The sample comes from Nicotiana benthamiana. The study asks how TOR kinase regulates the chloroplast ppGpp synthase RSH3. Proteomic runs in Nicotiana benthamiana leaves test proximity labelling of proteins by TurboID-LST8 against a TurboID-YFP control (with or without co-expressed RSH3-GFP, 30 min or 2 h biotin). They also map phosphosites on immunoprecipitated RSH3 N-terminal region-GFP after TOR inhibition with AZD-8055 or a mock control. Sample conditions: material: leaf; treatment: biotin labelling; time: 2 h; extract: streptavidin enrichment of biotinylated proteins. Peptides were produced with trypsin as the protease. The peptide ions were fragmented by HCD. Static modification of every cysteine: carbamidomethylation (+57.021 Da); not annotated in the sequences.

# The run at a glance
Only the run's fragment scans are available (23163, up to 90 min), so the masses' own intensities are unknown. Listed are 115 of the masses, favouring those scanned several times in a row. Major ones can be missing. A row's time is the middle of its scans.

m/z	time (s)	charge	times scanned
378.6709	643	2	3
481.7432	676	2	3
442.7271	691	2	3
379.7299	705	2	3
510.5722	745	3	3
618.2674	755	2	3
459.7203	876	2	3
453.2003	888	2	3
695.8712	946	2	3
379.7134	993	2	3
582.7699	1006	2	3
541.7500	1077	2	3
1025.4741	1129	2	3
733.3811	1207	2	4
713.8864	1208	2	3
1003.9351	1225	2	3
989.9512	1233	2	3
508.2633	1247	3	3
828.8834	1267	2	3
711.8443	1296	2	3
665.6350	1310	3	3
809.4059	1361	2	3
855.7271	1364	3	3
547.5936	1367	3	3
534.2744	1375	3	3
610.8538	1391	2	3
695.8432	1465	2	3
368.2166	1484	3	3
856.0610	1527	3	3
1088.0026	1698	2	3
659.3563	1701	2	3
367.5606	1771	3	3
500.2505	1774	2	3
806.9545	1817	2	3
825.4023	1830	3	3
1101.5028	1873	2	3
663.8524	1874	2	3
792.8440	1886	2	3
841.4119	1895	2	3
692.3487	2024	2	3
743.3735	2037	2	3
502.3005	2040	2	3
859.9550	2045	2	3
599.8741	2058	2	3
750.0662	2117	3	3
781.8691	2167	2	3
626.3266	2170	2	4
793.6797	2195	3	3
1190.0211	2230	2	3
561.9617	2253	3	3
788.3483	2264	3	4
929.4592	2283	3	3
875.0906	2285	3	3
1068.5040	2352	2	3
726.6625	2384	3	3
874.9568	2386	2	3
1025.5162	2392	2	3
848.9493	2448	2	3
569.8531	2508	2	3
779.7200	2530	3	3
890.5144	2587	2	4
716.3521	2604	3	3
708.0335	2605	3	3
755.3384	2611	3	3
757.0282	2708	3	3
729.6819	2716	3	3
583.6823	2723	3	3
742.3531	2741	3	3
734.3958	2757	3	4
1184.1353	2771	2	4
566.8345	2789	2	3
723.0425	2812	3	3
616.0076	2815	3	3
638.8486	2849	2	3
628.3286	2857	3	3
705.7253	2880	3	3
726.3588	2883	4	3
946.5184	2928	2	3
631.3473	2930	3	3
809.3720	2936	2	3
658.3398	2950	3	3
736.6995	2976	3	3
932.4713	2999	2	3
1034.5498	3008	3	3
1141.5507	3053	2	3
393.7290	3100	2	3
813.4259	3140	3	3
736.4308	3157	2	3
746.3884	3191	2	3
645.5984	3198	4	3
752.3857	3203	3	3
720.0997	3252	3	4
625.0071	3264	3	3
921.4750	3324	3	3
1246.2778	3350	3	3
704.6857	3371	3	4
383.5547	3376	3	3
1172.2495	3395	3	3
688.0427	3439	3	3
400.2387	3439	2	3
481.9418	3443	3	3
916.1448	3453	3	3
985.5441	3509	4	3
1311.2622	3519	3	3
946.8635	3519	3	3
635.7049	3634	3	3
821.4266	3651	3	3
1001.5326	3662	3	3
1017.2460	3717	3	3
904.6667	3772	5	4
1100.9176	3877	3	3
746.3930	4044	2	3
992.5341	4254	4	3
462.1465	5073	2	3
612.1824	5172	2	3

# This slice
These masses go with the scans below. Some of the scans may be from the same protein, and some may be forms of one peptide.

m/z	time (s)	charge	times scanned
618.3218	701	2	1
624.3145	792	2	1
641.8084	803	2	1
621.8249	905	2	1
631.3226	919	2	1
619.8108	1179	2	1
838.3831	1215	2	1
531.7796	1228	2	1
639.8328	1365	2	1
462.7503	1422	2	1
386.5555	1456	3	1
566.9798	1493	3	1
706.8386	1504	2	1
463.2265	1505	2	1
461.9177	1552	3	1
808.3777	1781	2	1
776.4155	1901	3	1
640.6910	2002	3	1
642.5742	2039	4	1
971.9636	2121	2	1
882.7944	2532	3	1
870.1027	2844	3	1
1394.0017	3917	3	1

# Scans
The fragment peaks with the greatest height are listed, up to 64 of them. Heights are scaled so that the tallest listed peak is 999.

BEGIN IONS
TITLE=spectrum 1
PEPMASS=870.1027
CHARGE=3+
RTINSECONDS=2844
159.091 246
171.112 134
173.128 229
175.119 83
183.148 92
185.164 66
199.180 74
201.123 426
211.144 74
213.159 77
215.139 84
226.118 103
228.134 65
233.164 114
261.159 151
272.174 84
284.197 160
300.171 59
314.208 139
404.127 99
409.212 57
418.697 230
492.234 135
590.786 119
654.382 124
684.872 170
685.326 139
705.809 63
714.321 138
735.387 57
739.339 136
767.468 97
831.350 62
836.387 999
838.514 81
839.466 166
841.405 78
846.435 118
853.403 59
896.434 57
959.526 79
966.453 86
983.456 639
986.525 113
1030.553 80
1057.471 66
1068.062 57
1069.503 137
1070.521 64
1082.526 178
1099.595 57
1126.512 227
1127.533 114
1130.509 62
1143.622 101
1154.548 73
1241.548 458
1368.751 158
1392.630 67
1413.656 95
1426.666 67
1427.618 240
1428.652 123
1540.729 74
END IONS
Suggested sequence: AVILGEALASEEDDLVFPSENFSR
Confidence: very likely
Protein: acetate--CoA ligase (LOC104247783, A0A1U7YGA6, Nicotiana sylvestris)
Interpreted peaks:
* 175.12 = y1
* 409.21 = y3
* 739.34 = y6
* 836.39 = y7
* 418.70 = y7^2
* 983.46 = y8
* 492.23 = y8^2
* 1082.53 = y9
* 171.11 = b2
* 284.20 = b3
* 654.38 = b7
* 767.47 = b8
* 838.51 = b9
* 1413.66 = b14
* 1154.55 = y21-NH3^2

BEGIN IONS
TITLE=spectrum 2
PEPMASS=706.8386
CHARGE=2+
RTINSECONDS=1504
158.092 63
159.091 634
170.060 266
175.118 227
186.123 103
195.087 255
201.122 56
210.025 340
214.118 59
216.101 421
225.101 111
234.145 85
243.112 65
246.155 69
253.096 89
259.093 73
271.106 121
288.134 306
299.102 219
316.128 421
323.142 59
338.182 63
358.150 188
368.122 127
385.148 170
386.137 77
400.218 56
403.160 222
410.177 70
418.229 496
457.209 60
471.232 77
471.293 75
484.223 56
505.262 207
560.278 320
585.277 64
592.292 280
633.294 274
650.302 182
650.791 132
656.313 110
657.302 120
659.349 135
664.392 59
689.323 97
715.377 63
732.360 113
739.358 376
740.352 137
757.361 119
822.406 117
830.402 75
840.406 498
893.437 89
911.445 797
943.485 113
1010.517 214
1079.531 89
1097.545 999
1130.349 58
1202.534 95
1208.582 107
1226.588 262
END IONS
Suggested sequence: WESVATFSSPSSK
Confidence: near certain
Protein: Tripeptidyl-peptidase 2 (LOC104243251, A0A1U7Y430, Nicotiana sylvestris)
Interpreted peaks:
* 234.15 = y2
* 418.23 = y4
* 505.26 = y5
* 592.29 = y6
* 739.36 = y7
* 840.41 = y8
* 911.45 = y9
* 1010.52 = y10
* 1097.55 = y11
* 1226.59 = y12
* 316.13 = b2
* 403.16 = b3
* 400.22 = y4-H2O
* 893.44 = y9-H2O
* 1079.53 = y11-H2O
* 1208.58 = y12-H2O
* 385.15 = b3-H2O
* 484.22 = b4-H2O
* 288.13 = a2
* 159.09 = W immonium

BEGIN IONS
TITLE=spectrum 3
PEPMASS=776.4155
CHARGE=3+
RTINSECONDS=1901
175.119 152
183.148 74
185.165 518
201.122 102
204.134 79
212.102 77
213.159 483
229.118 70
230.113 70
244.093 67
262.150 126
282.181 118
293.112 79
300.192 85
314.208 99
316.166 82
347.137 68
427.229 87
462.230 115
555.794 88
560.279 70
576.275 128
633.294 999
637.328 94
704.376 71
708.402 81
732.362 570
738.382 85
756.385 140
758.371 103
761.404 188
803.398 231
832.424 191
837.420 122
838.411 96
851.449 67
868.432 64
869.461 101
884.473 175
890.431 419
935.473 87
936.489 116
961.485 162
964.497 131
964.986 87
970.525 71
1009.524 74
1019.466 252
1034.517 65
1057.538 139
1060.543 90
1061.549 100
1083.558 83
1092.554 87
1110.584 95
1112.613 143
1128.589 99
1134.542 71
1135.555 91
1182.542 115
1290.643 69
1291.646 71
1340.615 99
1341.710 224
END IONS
Suggested sequence: no reliable match

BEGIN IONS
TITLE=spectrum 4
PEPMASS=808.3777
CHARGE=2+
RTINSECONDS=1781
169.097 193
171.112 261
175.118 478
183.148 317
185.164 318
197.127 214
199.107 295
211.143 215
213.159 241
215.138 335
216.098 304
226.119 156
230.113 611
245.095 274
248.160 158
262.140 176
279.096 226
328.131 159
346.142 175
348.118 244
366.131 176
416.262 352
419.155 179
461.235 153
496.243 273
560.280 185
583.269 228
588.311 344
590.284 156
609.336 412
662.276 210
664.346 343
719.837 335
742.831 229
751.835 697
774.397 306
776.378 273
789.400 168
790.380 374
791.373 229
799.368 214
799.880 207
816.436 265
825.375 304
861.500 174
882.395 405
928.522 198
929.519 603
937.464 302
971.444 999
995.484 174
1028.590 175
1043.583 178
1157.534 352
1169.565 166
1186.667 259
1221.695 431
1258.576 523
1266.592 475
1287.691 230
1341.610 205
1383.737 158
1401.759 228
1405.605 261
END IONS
Suggested sequence: LPM[Oxidation]TWYPQSYADK
Confidence: near certain
Protein: Beta-xylosidase/alpha-L-arabinofuranosidase 2-like (LOC104214542, A0A1U7VL11, Nicotiana sylvestris)
Interpreted peaks:
* 262.14 = y2
* 496.24 = y4
* 583.27 = y5
* 971.44 = y8
* 1157.53 = y9
* 1258.58 = y10
* 1405.61 = y11
* 751.84 = y12^2
* 211.14 = b2
* 790.38 = y7-H2O
* 1341.61 = y11-CH4SO
* 719.84 = y12-CH4SO^2
* 742.83 = y12-H2O^2
* 183.15 = a2
* 776.38 = precursor-CH4SO^2
* 799.37 = precursor-H2O^2
* 328.13 = internal PM[Oxidation]T-H2O
* 346.14 = internal PM[Oxidation]T
* 662.28 = internal PQSYAD

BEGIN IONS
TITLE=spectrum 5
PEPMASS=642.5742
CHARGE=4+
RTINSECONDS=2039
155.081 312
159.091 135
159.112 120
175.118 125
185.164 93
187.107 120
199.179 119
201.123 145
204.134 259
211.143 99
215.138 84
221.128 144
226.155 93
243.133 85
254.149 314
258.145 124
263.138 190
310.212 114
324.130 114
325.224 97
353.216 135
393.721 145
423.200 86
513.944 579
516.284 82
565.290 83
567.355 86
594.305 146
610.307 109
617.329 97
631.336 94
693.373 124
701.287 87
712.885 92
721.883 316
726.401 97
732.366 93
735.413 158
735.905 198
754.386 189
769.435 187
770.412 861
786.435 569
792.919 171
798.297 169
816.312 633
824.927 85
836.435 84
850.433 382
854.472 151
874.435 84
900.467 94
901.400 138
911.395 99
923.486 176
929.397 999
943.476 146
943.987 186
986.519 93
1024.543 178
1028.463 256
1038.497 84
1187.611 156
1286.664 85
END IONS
Suggested sequence: EGHVDYDLVPGVVYTHPEVASVGK
Confidence: near certain
Protein: Dihydrolipoyl dehydrogenase (LOC104240233, A0A1U7XQY7, Nicotiana sylvestris)
Interpreted peaks:
* 204.13 = y2
* 786.44 = y8
* 393.72 = y8^2
* 923.49 = y9
* 1024.54 = y10
* 1187.61 = y11
* 594.31 = y11^2
* 1286.66 = y12
* 693.37 = y13^2
* 721.88 = y14^2
* 770.41 = y15^2
* 513.94 = y15^3
* 324.13 = b3
* 423.20 = b4
* 701.29 = b6
* 816.31 = b7
* 929.40 = b8
* 1028.46 = b9
* 187.11 = y2-NH3
* 712.89 = y14-H2O^2
* 798.30 = b7-H2O
* 911.40 = b8-H2O
* 901.40 = a8
* 155.08 = internal PG
* 254.15 = internal VPG
* 258.15 = internal VAS
* 263.14 = internal VY
* 310.21 = internal LVP
* 353.22 = internal VPGV
* 516.28 = internal PGVVY
* 617.33 = internal PGVVYT

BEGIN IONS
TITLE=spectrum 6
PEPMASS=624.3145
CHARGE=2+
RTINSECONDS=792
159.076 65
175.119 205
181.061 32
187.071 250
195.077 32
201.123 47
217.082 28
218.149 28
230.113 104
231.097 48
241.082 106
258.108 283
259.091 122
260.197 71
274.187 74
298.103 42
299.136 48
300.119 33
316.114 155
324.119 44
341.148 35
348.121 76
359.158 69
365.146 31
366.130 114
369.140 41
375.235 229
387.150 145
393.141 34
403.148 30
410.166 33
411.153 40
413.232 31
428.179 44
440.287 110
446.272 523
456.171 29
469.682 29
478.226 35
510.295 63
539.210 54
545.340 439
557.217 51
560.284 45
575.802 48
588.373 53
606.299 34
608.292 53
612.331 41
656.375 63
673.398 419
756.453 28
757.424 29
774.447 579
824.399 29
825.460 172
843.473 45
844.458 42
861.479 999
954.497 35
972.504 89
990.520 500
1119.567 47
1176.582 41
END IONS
Suggested sequence: AGEESTQVATVR
Confidence: near certain
Protein: Protein TIC 62, chloroplastic (LOC104224400, A0A1U7WAS8, Nicotiana sylvestris)
Interpreted peaks:
* 175.12 = y1
* 274.19 = y2
* 375.24 = y3
* 446.27 = y4
* 545.34 = y5
* 673.40 = y6
* 774.45 = y7
* 861.48 = y8
* 990.52 = y9
* 1119.57 = y10
* 560.28 = y10^2
* 1176.58 = y11
* 258.11 = b3
* 387.15 = b4
* 656.38 = y6-NH3
* 757.42 = y7-NH3
* 843.47 = y8-H2O
* 844.46 = y8-NH3
* 972.50 = y9-H2O
* 369.14 = b4-H2O
* 456.17 = b5-H2O
* 557.22 = b6-H2O
* 230.11 = a3
* 359.16 = a4
* 159.08 = internal GE-CO
* 187.07 = internal GE
* 201.12 = internal TV
* 217.08 = internal ES
* 231.10 = internal EE-CO
* 241.08 = internal EE-H2O
* 259.09 = internal EE
* 298.10 = internal GEE-H2O
* 316.11 = internal GEE
* 403.15 = internal GEES

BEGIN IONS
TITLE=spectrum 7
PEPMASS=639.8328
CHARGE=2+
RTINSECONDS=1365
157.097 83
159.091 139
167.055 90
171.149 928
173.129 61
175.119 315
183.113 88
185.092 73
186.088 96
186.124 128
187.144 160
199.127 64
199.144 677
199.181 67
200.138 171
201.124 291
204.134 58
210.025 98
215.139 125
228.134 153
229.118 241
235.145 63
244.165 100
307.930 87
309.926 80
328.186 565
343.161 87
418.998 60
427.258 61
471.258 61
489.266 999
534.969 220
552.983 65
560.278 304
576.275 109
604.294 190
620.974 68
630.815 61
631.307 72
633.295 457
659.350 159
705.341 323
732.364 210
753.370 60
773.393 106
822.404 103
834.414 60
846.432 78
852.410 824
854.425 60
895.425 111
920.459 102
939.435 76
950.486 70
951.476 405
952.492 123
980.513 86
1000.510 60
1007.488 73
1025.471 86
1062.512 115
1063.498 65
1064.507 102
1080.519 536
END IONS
Suggested sequence: VVEVFTDPSASK
Confidence: near certain
Protein: Protein TIC 62, chloroplastic (LOC104224400, A0A1U7WAS8, Nicotiana sylvestris)
Interpreted peaks:
* 489.27 = y5
* 604.29 = y6
* 705.34 = y7
* 852.41 = y8
* 951.48 = y9
* 1080.52 = y10
* 199.14 = b2
* 328.19 = b3
* 427.26 = b4
* 471.26 = y5-H2O
* 1062.51 = y10-H2O
* 1063.50 = y10-NH3
* 171.15 = a2
* 157.10 = internal PS-CO
* 185.09 = internal PS
* 201.12 = internal VE-CO
* 229.12 = internal VE
* 343.16 = internal PSAS

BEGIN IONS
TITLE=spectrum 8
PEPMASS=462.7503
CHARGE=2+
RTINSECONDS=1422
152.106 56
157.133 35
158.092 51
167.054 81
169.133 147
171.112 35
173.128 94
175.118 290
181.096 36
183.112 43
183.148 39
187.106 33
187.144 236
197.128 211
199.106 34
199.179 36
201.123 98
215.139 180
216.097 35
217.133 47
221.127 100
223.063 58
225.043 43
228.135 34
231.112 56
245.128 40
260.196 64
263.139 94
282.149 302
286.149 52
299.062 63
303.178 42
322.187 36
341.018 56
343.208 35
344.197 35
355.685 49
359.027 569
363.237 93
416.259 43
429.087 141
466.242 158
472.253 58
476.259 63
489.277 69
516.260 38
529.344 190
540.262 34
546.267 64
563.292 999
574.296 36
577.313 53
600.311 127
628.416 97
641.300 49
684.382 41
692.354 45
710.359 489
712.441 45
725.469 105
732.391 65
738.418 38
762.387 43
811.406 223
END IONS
Suggested sequence: LTFPYQR
Confidence: near certain
Protein: Translational activator GCN1 isoform X1 (LOC104225374, A0A1U7WMG3, Nicotiana sylvestris)
Interpreted peaks:
* 175.12 = y1
* 303.18 = y2
* 466.24 = y3
* 563.29 = y4
* 282.15 = y4^2
* 710.36 = y5
* 355.69 = y5^2
* 811.41 = y6
* 215.14 = b2
* 158.09 = y1-NH3
* 286.15 = y2-NH3
* 546.27 = y4-NH3
* 197.13 = b2-H2O
* 344.20 = b3-H2O
* 187.14 = a2
* 217.13 = internal FP-CO
* 245.13 = internal FP

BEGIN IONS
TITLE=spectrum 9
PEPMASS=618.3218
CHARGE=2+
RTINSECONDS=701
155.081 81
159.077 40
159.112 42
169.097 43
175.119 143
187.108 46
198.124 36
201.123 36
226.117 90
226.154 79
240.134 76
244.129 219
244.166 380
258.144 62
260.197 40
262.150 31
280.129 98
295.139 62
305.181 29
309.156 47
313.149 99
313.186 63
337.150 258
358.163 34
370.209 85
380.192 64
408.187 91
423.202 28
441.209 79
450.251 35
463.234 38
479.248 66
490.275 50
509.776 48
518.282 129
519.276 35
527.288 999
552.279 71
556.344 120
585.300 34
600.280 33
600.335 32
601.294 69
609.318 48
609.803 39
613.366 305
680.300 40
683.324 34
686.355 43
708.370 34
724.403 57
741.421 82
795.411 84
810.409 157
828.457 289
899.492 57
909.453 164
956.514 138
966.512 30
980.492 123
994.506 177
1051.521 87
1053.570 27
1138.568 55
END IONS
Suggested sequence: [Gln->pyro-Glu]-QAPGASQGPSKPK
Confidence: near certain
Protein: T-complex protein 1 subunit gamma (LOC104234928, A0A1U7X444, Nicotiana sylvestris)
Interpreted peaks:
* 244.17 = y2
* 556.34 = y5
* 613.37 = y6
* 741.42 = y7
* 828.46 = y8
* 899.49 = y9
* 450.25 = y9^2
* 956.51 = y10
* 1053.57 = y11
* 527.29 = y11^2
* 280.13 = b3
* 337.15 = b4
* 408.19 = b5
* 680.30 = b8
* 226.15 = y2-H2O
* 724.40 = y7-NH3
* 518.28 = y11-H2O^2
* 155.08 = a2
* 309.16 = a4
* 380.19 = a5
* 609.32 = precursor-H2O^2
* 609.80 = precursor-NH3^2
* 159.08 = internal AS
* 169.10 = internal AP
* 226.12 = internal APG
* 313.15 = internal PGAS
* 313.19 = internal PSK
* 370.21 = internal GPSK
* 441.21 = internal PGASQ
Further peaks fit a co-eluting peptide: VSAANSRPPNPQ (2+, m/z 619.32): b2 187.11, y2 244.13, b3 258.14, y5 552.28, b7 686.36, y7 795.41, y8 909.45, y9 980.49, b10 994.51, y10 1051.52

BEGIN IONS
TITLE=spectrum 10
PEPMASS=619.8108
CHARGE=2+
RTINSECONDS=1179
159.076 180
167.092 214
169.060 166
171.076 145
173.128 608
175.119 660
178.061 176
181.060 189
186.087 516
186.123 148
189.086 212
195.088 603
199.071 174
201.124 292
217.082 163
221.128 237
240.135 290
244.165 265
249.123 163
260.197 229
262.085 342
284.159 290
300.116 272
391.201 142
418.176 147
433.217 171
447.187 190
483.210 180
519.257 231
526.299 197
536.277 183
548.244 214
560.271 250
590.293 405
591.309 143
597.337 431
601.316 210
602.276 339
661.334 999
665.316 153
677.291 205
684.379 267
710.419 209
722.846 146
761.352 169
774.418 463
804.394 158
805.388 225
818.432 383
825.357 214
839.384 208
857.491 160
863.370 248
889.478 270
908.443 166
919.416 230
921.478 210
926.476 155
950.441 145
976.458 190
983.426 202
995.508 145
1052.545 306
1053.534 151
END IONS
Suggested sequence: ESTFLAAQM[Oxidation]PK
Confidence: near certain
Protein: Tripeptidyl-peptidase 2 (LOC104243251, A0A1U7Y430, Nicotiana sylvestris)
Interpreted peaks:
* 244.17 = y2
* 391.20 = y3
* 519.26 = y4
* 590.29 = y5
* 661.33 = y6
* 774.42 = y7
* 921.48 = y8
* 217.08 = b2
* 526.30 = y5-CH4SO
* 597.34 = y6-CH4SO
* 710.42 = y7-CH4SO
* 857.49 = y8-CH4SO
* 199.07 = b2-H2O
* 300.12 = b3-H2O
* 447.19 = b4-H2O
* 560.27 = b5-H2O
* 189.09 = a2
* 418.18 = internal AAQM[Oxidation]

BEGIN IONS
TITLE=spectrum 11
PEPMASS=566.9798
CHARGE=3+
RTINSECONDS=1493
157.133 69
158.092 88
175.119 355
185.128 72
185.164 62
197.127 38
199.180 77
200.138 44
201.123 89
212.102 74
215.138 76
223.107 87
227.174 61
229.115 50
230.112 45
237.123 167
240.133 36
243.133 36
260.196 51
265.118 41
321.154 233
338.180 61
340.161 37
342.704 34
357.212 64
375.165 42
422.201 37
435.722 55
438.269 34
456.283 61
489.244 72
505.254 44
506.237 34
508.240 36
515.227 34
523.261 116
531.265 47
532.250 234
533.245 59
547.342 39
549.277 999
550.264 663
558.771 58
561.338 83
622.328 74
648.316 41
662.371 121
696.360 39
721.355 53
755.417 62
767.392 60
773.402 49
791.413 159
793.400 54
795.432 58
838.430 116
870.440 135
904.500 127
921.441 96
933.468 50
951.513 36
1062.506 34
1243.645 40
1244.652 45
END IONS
Suggested sequence: VEKVPGGQLEDSTVLK
Confidence: near certain
Protein: T-complex protein 1 subunit gamma (LOC104234928, A0A1U7X444, Nicotiana sylvestris)
Interpreted peaks:
* 260.20 = y2
* 547.34 = y5
* 662.37 = y6
* 791.41 = y7
* 904.50 = y8
* 1243.65 = y12
* 622.33 = y12^2
* 229.12 = b2
* 357.21 = b3
* 456.28 = b4
* 795.43 = b8
* 773.40 = y7-H2O
* 438.27 = b4-H2O
* 201.12 = a2
* 1244.65 = y12 isotope

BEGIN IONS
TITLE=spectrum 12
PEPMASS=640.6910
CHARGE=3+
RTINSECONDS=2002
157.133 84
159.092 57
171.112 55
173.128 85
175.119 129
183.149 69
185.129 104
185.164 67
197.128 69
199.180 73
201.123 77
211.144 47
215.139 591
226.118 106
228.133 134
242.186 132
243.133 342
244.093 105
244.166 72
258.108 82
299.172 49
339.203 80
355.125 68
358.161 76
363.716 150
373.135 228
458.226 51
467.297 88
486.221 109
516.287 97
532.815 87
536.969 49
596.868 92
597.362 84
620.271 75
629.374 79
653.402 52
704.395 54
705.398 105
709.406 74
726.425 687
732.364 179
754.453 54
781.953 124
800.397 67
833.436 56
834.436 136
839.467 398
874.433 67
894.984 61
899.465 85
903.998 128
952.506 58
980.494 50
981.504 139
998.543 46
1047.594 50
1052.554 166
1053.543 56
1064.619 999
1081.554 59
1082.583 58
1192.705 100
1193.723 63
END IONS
Suggested sequence: LEDGAELKPQIPLLNNR
Confidence: near certain
Protein: Tripeptidyl-peptidase 2 (LOC104243251, A0A1U7Y430, Nicotiana sylvestris)
Interpreted peaks:
* 175.12 = y1
* 516.29 = y4
* 629.37 = y5
* 726.43 = y6
* 363.72 = y6^2
* 1064.62 = y9
* 532.82 = y9^2
* 1192.71 = y10
* 596.87 = y10^2
* 653.40 = y11^2
* 781.95 = y14^2
* 839.47 = y15^2
* 904.00 = y16^2
* 243.13 = b2
* 358.16 = b3
* 486.22 = b5
* 1081.55 = b10
* 709.41 = y6-NH3
* 1047.59 = y9-NH3
* 894.98 = y16-H2O^2
* 215.14 = a2
* 458.23 = a5
* 183.15 = internal IP-CO
* 211.14 = internal IP
* 226.12 = internal PQ
* 228.13 = internal LN
* 242.19 = internal LK
* 244.09 = internal DGA
* 258.11 = internal GAE
* 339.20 = internal PQI
* 373.14 = internal EDGA
* 467.30 = internal LKPQ

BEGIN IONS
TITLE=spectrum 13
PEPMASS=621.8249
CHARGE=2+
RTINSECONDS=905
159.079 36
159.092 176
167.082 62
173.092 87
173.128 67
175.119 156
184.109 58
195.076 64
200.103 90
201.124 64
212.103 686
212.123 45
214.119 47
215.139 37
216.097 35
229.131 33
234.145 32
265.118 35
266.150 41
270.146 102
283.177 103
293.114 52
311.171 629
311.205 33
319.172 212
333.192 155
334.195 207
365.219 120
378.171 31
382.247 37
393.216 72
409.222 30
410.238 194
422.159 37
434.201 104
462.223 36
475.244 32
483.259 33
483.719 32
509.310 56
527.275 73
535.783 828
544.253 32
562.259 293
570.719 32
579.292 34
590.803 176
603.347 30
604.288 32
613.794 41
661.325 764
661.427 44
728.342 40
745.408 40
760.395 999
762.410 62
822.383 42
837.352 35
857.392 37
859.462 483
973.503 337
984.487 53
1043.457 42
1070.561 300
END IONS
Suggested sequence: TAPNVVVQDGSR
Confidence: near certain
Protein: Glucan endo-1,3-beta-glucosidase, basic vacuolar isoform GGIB50 (P23546, Nicotiana tabacum)
Interpreted peaks:
* 175.12 = y1
* 319.17 = y3
* 434.20 = y4
* 562.26 = y5
* 661.33 = y6
* 760.40 = y7
* 859.46 = y8
* 973.50 = y9
* 1070.56 = y10
* 535.78 = y10^2
* 173.09 = b2
* 270.15 = b3
* 483.26 = b5
* 544.25 = y5-H2O
* 527.28 = y10-NH3^2
* 184.11 = internal PN-CO
* 212.10 = internal PN
* 214.12 = internal NV
* 311.17 = internal PNV
* 410.24 = internal PNVV
* 509.31 = internal PNVVV

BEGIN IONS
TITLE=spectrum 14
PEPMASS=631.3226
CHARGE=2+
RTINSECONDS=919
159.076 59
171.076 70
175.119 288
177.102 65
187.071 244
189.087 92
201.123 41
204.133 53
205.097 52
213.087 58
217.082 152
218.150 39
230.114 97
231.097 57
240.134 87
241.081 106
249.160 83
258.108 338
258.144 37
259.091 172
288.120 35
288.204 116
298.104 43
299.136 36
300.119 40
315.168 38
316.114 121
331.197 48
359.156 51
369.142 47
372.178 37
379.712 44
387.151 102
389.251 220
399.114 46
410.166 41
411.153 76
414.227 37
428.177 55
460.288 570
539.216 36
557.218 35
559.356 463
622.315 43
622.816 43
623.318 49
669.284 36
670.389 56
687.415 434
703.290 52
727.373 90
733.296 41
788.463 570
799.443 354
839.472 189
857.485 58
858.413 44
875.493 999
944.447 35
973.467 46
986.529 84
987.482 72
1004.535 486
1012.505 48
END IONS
Suggested sequence: AGEESTQVATVR[Methyl]
Confidence: long shot
Protein: Protein TIC 62, chloroplastic (LOC104224400, A0A1U7WAS8, Nicotiana sylvestris), if the peptide is right
Interpreted peaks:
* 288.20 = y2
* 389.25 = y3
* 460.29 = y4
* 559.36 = y5
* 687.42 = y6
* 788.46 = y7
* 875.49 = y8
* 1004.54 = y9
* 258.11 = b3
* 387.15 = b4
* 703.29 = b7
* 670.39 = y6-NH3
* 857.49 = y8-H2O
* 986.53 = y9-H2O
* 369.14 = b4-H2O
* 557.22 = b6-H2O
* 230.11 = a3
* 359.16 = a4
* 622.32 = precursor-H2O^2
* 622.82 = precursor-NH3^2
* 159.08 = internal GE-CO
* 171.08 = internal ST-H2O
* 187.07 = internal GE
* 189.09 = internal ST
* 201.12 = internal TV
* 217.08 = internal ES
* 231.10 = internal EE-CO
* 241.08 = internal EE-H2O
* 259.09 = internal EE
* 298.10 = internal GEE-H2O
* 316.11 = internal GEE
* 623.32 = precursor-NH3^2 isotope

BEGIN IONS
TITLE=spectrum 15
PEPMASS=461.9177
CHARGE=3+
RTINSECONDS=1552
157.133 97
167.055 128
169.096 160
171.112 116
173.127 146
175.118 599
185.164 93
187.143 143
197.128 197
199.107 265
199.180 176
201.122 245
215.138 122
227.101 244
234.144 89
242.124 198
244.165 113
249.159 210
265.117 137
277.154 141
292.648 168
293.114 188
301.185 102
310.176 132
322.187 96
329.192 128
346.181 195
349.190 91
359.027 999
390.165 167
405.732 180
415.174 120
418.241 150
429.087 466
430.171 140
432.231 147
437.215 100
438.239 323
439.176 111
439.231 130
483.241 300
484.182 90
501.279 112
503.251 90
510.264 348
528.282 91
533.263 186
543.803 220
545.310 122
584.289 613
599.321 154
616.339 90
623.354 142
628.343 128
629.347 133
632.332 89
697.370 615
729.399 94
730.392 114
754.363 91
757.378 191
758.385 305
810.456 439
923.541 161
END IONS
Suggested sequence: APEYLLLTHNGR
Confidence: near certain
Protein: Tripeptidyl-peptidase 2 (LOC104243251, A0A1U7Y430, Nicotiana sylvestris)
Interpreted peaks:
* 175.12 = y1
* 346.18 = y3
* 483.24 = y4
* 242.12 = y4^2
* 584.29 = y5
* 292.65 = y5^2
* 697.37 = y6
* 349.19 = y6^2
* 810.46 = y7
* 405.73 = y7^2
* 923.54 = y8
* 543.80 = y9^2
* 438.24 = y11^3
* 169.10 = b2
* 599.32 = y10-H2O^2
* 390.17 = internal PEY
* 503.25 = internal PEYL
Further peaks fit a co-eluting peptide: TRLEQEIATYR (3+, m/z 460.58): y3 439.23, y4 510.26, y5 623.35, b5 628.34, b6 757.38

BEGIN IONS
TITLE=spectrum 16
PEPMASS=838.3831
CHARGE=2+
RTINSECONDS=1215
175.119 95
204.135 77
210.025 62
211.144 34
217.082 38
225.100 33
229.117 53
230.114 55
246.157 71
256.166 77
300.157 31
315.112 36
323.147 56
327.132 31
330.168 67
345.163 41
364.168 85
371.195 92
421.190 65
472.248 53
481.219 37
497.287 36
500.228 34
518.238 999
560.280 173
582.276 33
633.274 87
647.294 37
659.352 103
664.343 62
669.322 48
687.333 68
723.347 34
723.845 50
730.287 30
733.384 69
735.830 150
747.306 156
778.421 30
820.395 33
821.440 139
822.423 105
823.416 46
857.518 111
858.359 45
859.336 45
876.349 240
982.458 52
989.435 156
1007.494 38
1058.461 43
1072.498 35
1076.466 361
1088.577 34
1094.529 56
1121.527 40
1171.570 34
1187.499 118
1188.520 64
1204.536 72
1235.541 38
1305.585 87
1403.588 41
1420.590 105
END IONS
Suggested sequence: AALDTQSLENDPGCGK
Confidence: near certain
Protein: Tripeptidyl-peptidase 2 (LOC104243251, A0A1U7Y430, Nicotiana sylvestris)
Interpreted peaks:
* 204.14 = y2
* 364.17 = y3
* 421.19 = y4
* 518.24 = y5
* 633.27 = y6
* 747.31 = y7
* 876.35 = y8
* 989.44 = y9
* 1076.47 = y10
* 1204.54 = y11
* 1305.59 = y12
* 1420.59 = y13
* 256.17 = b3
* 371.20 = b4
* 472.25 = b5
* 687.33 = b7
* 730.29 = y7-NH3
* 859.34 = y8-NH3
* 1058.46 = y10-H2O
* 1187.50 = y11-NH3
* 1403.59 = y13-NH3
* 669.32 = b7-H2O
* 217.08 = internal DT
* 229.12 = internal LD
* 230.11 = internal TQ
* 300.16 = internal ALD
* 315.11 = internal PGC
* 327.13 = internal NDP
* 330.17 = internal LDT

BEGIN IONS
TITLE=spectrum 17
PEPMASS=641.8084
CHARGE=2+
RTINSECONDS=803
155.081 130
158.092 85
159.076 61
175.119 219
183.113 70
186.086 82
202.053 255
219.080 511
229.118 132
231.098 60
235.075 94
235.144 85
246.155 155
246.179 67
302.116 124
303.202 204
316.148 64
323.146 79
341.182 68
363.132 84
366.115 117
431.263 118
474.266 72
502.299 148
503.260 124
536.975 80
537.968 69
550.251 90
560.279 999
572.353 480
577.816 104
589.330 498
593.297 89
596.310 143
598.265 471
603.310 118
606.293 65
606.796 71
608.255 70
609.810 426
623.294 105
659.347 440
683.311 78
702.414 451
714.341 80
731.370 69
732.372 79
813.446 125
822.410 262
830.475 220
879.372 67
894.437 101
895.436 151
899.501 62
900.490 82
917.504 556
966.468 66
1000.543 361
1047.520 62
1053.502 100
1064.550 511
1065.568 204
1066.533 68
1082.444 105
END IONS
Suggested sequence: AM[Oxidation]M[Oxidation]SQLSAQGVK
Confidence: near certain
Protein: Translational activator GCN1 isoform X1 (LOC104225374, A0A1U7WMG3, Nicotiana sylvestris)
Interpreted peaks:
* 246.18 = y2
* 303.20 = y3
* 431.26 = y4
* 502.30 = y5
* 589.33 = y6
* 702.41 = y7
* 830.48 = y8
* 917.50 = y9
* 1064.55 = y10
* 606.29 = y11^2
* 219.08 = b2
* 366.12 = b3
* 813.45 = y8-NH3
* 899.50 = y9-H2O
* 1000.54 = y10-CH4SO
* 1047.52 = y10-NH3
* 155.08 = b2-CH4SO
* 302.12 = b3-CH4SO
* 609.81 = precursor-CH4SO^2
* 363.13 = internal M[Oxidation]SQ
* 606.80 = y11^2 isotope

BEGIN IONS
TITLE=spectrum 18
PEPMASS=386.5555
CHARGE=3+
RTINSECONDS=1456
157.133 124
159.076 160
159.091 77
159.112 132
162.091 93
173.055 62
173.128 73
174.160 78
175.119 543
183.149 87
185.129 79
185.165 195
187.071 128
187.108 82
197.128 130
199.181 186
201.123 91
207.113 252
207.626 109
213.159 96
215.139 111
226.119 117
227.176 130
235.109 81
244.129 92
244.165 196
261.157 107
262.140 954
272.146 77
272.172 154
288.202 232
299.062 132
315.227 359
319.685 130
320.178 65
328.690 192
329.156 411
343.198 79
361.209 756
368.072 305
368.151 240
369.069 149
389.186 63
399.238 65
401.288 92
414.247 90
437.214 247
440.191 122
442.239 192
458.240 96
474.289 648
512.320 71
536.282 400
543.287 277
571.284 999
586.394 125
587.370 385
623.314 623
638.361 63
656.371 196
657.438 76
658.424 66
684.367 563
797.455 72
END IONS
Suggested sequence: GDRLELLVDK
Confidence: toss-up
Competing matches: GDRIELLVDK (toss-up)
Protein: Vesicle-associated membrane protein 714 isoform X1 (LOC104237012, A0A1U7XR09, Nicotiana sylvestris)
Interpreted peaks under the best match:
* 262.14 = y2
* 361.21 = y3
* 474.29 = y4
* 587.37 = y5
* 173.06 = b2
* 329.16 = b3
* 442.24 = b4
* 571.28 = b5
* 684.37 = b6
* 797.46 = b7
* 244.13 = y2-H2O
* 343.20 = y3-H2O
* 414.25 = a4
* 543.29 = a5
* 656.37 = a6
* 512.32 = internal RLEL

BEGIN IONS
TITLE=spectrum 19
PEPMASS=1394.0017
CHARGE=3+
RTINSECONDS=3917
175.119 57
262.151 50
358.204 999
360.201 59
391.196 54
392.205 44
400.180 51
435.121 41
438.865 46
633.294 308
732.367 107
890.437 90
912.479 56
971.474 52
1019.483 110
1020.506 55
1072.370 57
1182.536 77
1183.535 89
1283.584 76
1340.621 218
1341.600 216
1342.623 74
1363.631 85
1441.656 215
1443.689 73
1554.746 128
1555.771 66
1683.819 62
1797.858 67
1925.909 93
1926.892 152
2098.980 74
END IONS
Suggested sequence: unidentified

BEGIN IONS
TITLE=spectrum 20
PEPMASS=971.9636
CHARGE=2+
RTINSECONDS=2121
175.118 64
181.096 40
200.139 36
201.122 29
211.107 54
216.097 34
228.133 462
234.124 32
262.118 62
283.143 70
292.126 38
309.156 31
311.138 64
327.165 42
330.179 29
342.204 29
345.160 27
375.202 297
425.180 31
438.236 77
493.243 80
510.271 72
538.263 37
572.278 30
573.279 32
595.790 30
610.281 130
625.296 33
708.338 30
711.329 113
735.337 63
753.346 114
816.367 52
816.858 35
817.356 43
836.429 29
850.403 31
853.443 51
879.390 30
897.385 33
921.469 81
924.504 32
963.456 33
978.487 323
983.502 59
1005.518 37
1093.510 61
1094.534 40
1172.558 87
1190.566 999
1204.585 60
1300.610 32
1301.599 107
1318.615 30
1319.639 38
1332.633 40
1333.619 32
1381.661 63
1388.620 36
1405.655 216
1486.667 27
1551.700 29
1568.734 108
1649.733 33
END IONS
Suggested sequence: LNFYSQPDGPLTGDGSFK
Confidence: near certain
Protein: Tripeptidyl-peptidase 2 (LOC104243251, A0A1U7Y430, Nicotiana sylvestris)
Interpreted peaks:
* 438.24 = y4
* 610.28 = y6
* 711.33 = y7
* 921.47 = y9
* 978.49 = y10
* 1093.51 = y11
* 1190.57 = y12
* 595.79 = y12^2
* 1318.62 = y13
* 1405.66 = y14
* 1568.73 = y15
* 228.13 = b2
* 375.20 = b3
* 538.26 = b4
* 625.30 = b5
* 753.35 = b6
* 850.40 = b7
* 1649.73 = b16
* 1172.56 = y12-H2O
* 1300.61 = y13-H2O
* 1301.60 = y13-NH3
* 1388.62 = y14-NH3
* 1551.70 = y15-NH3
* 211.11 = b2-NH3
* 735.34 = b6-H2O
* 200.14 = a2
* 510.27 = a4
* 963.46 = precursor-NH3^2
* 216.10 = internal SQ
* 234.12 = internal NF-CO
* 262.12 = internal NF
* 283.14 = internal FY-CO
* 292.13 = internal GSF
* 311.14 = internal FY
* 425.18 = internal NFY

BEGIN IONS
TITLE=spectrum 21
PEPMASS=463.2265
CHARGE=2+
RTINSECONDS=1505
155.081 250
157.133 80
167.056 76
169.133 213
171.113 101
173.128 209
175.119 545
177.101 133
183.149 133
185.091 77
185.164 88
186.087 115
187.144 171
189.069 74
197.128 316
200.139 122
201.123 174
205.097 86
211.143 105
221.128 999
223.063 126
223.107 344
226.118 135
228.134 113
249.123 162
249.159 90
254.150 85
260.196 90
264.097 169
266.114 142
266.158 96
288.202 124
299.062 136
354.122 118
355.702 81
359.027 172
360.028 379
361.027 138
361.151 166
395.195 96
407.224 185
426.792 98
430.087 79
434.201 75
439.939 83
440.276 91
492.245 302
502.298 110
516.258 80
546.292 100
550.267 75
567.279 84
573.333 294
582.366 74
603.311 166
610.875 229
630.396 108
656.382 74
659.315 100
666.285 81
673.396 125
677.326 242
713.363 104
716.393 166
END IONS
Suggested sequence: TFMEELR
Confidence: very likely
Protein: Translational activator GCN1 isoform X1 (LOC104225374, A0A1U7WMG3, Nicotiana sylvestris)
Interpreted peaks:
* 175.12 = y1
* 288.20 = y2
* 546.29 = y4
* 677.33 = y5
* 249.12 = b2
* 659.32 = y5-H2O
* 221.13 = a2

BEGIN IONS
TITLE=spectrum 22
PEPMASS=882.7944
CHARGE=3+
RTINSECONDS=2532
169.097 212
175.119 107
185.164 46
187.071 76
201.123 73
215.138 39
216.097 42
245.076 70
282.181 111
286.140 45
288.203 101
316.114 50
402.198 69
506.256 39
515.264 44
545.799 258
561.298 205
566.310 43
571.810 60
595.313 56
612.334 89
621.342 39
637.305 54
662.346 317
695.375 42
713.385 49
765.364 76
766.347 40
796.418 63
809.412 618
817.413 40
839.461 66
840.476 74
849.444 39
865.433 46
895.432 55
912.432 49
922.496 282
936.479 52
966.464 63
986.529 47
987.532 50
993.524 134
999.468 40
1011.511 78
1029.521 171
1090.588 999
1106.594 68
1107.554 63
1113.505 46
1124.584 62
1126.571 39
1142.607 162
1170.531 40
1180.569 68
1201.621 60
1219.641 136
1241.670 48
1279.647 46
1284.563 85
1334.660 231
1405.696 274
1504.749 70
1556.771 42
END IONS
Suggested sequence: LSSNPITTSQLVADEPAIFTGSEIR
Confidence: near certain
Protein: mitochondrial processing peptidase (LOC107814290, A0A1S4C1Z5, Nicotiana tabacum)
Interpreted peaks:
* 175.12 = y1
* 288.20 = y2
* 561.30 = y5
* 662.35 = y6
* 809.41 = y7
* 922.50 = y8
* 993.52 = y9
* 1090.59 = y10
* 545.80 = y10^2
* 1219.64 = y11
* 1334.66 = y12
* 1405.70 = y13
* 1504.75 = y14
* 201.12 = b2
* 402.20 = b4
* 612.33 = b6
* 713.39 = b7
* 1029.52 = b10
* 1142.61 = b11
* 1241.67 = b12
* 1556.77 = b15
* 1201.62 = y11-H2O
* 595.31 = b6-NH3
* 695.38 = b7-H2O
* 796.42 = b8-H2O
* 1011.51 = b10-H2O
* 1124.58 = b11-H2O
* 169.10 = internal PA
* 187.07 = internal AD
* 215.14 = internal IT
* 216.10 = internal SQ
* 245.08 = internal DE
* 282.18 = internal PAI
* 286.14 = internal VAD
* 316.11 = internal ADE

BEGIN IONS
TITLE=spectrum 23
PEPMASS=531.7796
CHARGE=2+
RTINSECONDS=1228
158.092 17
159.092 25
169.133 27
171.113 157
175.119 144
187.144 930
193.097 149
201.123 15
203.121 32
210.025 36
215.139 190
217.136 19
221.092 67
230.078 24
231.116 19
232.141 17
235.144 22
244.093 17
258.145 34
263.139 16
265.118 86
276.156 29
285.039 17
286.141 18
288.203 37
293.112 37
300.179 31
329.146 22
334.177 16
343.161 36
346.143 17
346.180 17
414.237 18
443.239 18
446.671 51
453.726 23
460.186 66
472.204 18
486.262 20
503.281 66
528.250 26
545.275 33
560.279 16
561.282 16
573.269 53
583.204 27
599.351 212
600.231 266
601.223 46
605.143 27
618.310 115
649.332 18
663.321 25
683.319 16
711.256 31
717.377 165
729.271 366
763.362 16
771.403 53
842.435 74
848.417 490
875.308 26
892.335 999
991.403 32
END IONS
Suggested sequence: TIMVDNIEK
Confidence: near certain
Protein: Vesicle-associated membrane protein 714 isoform X1 (LOC104237012, A0A1U7XR09, Nicotiana sylvestris)
Interpreted peaks:
* 276.16 = y2
* 503.28 = y4
* 618.31 = y5
* 717.38 = y6
* 848.42 = y7
* 215.14 = b2
* 346.18 = b3
* 560.28 = b5
* 258.15 = y2-H2O
* 486.26 = y4-NH3
* 187.14 = a2
* 329.15 = internal VDN
* 343.16 = internal DNI
* 346.14 = internal MVD
* 460.19 = internal MVDN
* 472.20 = internal DNIE

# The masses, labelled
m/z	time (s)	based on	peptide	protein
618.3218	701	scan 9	[Gln->pyro-Glu]-QAPGASQGPSKPK	T-complex protein 1 subunit gamma (A0A1U7X444)
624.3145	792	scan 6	AGEESTQVATVR	Protein TIC 62, chloroplastic (A0A1U7WAS8)
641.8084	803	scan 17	AM[Oxidation]M[Oxidation]SQLSAQGVK	Translational activator GCN1 isoform X1 (A0A1U7WMG3)
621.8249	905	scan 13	TAPNVVVQDGSR	Glucan endo-1,3-beta-glucosidase, basic vacuolar isoform GGIB50 (P23546)
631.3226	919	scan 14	AGEESTQVATVR[Methyl] (only a guess)	Protein TIC 62, chloroplastic (A0A1U7WAS8), if the peptide is right
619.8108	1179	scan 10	ESTFLAAQM[Oxidation]PK	Tripeptidyl-peptidase 2 (A0A1U7Y430)
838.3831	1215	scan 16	AALDTQSLENDPGCGK	Tripeptidyl-peptidase 2 (A0A1U7Y430)
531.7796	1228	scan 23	TIMVDNIEK	Vesicle-associated membrane protein 714 isoform X1 (A0A1U7XR09)
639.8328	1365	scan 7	VVEVFTDPSASK	Protein TIC 62, chloroplastic (A0A1U7WAS8)
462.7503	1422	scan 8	LTFPYQR	Translational activator GCN1 isoform X1 (A0A1U7WMG3)
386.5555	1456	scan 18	GDRLELLVDK (I or L uncertain)	Vesicle-associated membrane protein 714 isoform X1 (A0A1U7XR09)
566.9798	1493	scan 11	VEKVPGGQLEDSTVLK	T-complex protein 1 subunit gamma (A0A1U7X444)
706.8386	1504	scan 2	WESVATFSSPSSK	Tripeptidyl-peptidase 2 (A0A1U7Y430)
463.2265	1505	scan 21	TFMEELR	Translational activator GCN1 isoform X1 (A0A1U7WMG3)
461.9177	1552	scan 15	APEYLLLTHNGR	Tripeptidyl-peptidase 2 (A0A1U7Y430)
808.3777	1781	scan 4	LPM[Oxidation]TWYPQSYADK	Beta-xylosidase/alpha-L-arabinofuranosidase 2-like (A0A1U7VL11)
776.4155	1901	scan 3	unlabelled	-
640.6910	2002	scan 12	LEDGAELKPQIPLLNNR	Tripeptidyl-peptidase 2 (A0A1U7Y430)
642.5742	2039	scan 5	EGHVDYDLVPGVVYTHPEVASVGK	Dihydrolipoyl dehydrogenase (A0A1U7XQY7)
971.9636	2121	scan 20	LNFYSQPDGPLTGDGSFK	Tripeptidyl-peptidase 2 (A0A1U7Y430)
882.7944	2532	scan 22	LSSNPITTSQLVADEPAIFTGSEIR	mitochondrial processing peptidase (A0A1S4C1Z5)
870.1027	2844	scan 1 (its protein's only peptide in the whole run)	AVILGEALASEEDDLVFPSENFSR	acetate--CoA ligase (A0A1U7YGA6) (rests on one peptide)
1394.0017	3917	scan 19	unlabelled	-

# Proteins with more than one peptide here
- Scans 2, 10, 12, 15, 16 and 20: 6 peptides of Tripeptidyl-peptidase 2 (LOC104243251, A0A1U7Y430, Nicotiana sylvestris). These scans cover residues 74-84, 275-290, 671-682, 792-804, 921-937 and 1011-1028 of its 1354 residues.
- Scans 6 and 7: 2 peptides of Protein TIC 62, chloroplastic (LOC104224400, A0A1U7WAS8, Nicotiana sylvestris). These scans cover residues 321-332 and 437-448 of its 508 residues. Scan 14 may belong here too.
- Scans 8, 17 and 21: 3 peptides of Translational activator GCN1 isoform X1 (LOC104225374, A0A1U7WMG3, Nicotiana sylvestris). These scans cover residues 171-177, 341-347 and 1461-1472 of its 2648 residues.
- Scans 9 and 11: 2 peptides of T-complex protein 1 subunit gamma (LOC104234928, A0A1U7X444, Nicotiana sylvestris). These scans cover residues 200-215 and 530-542 of its 557 residues.
- Scans 18 and 23: 2 peptides of Vesicle-associated membrane protein 714 isoform X1 (LOC104237012, A0A1U7XR09, Nicotiana sylvestris). These scans cover residues 139-147 and 152-161 of its 220 residues.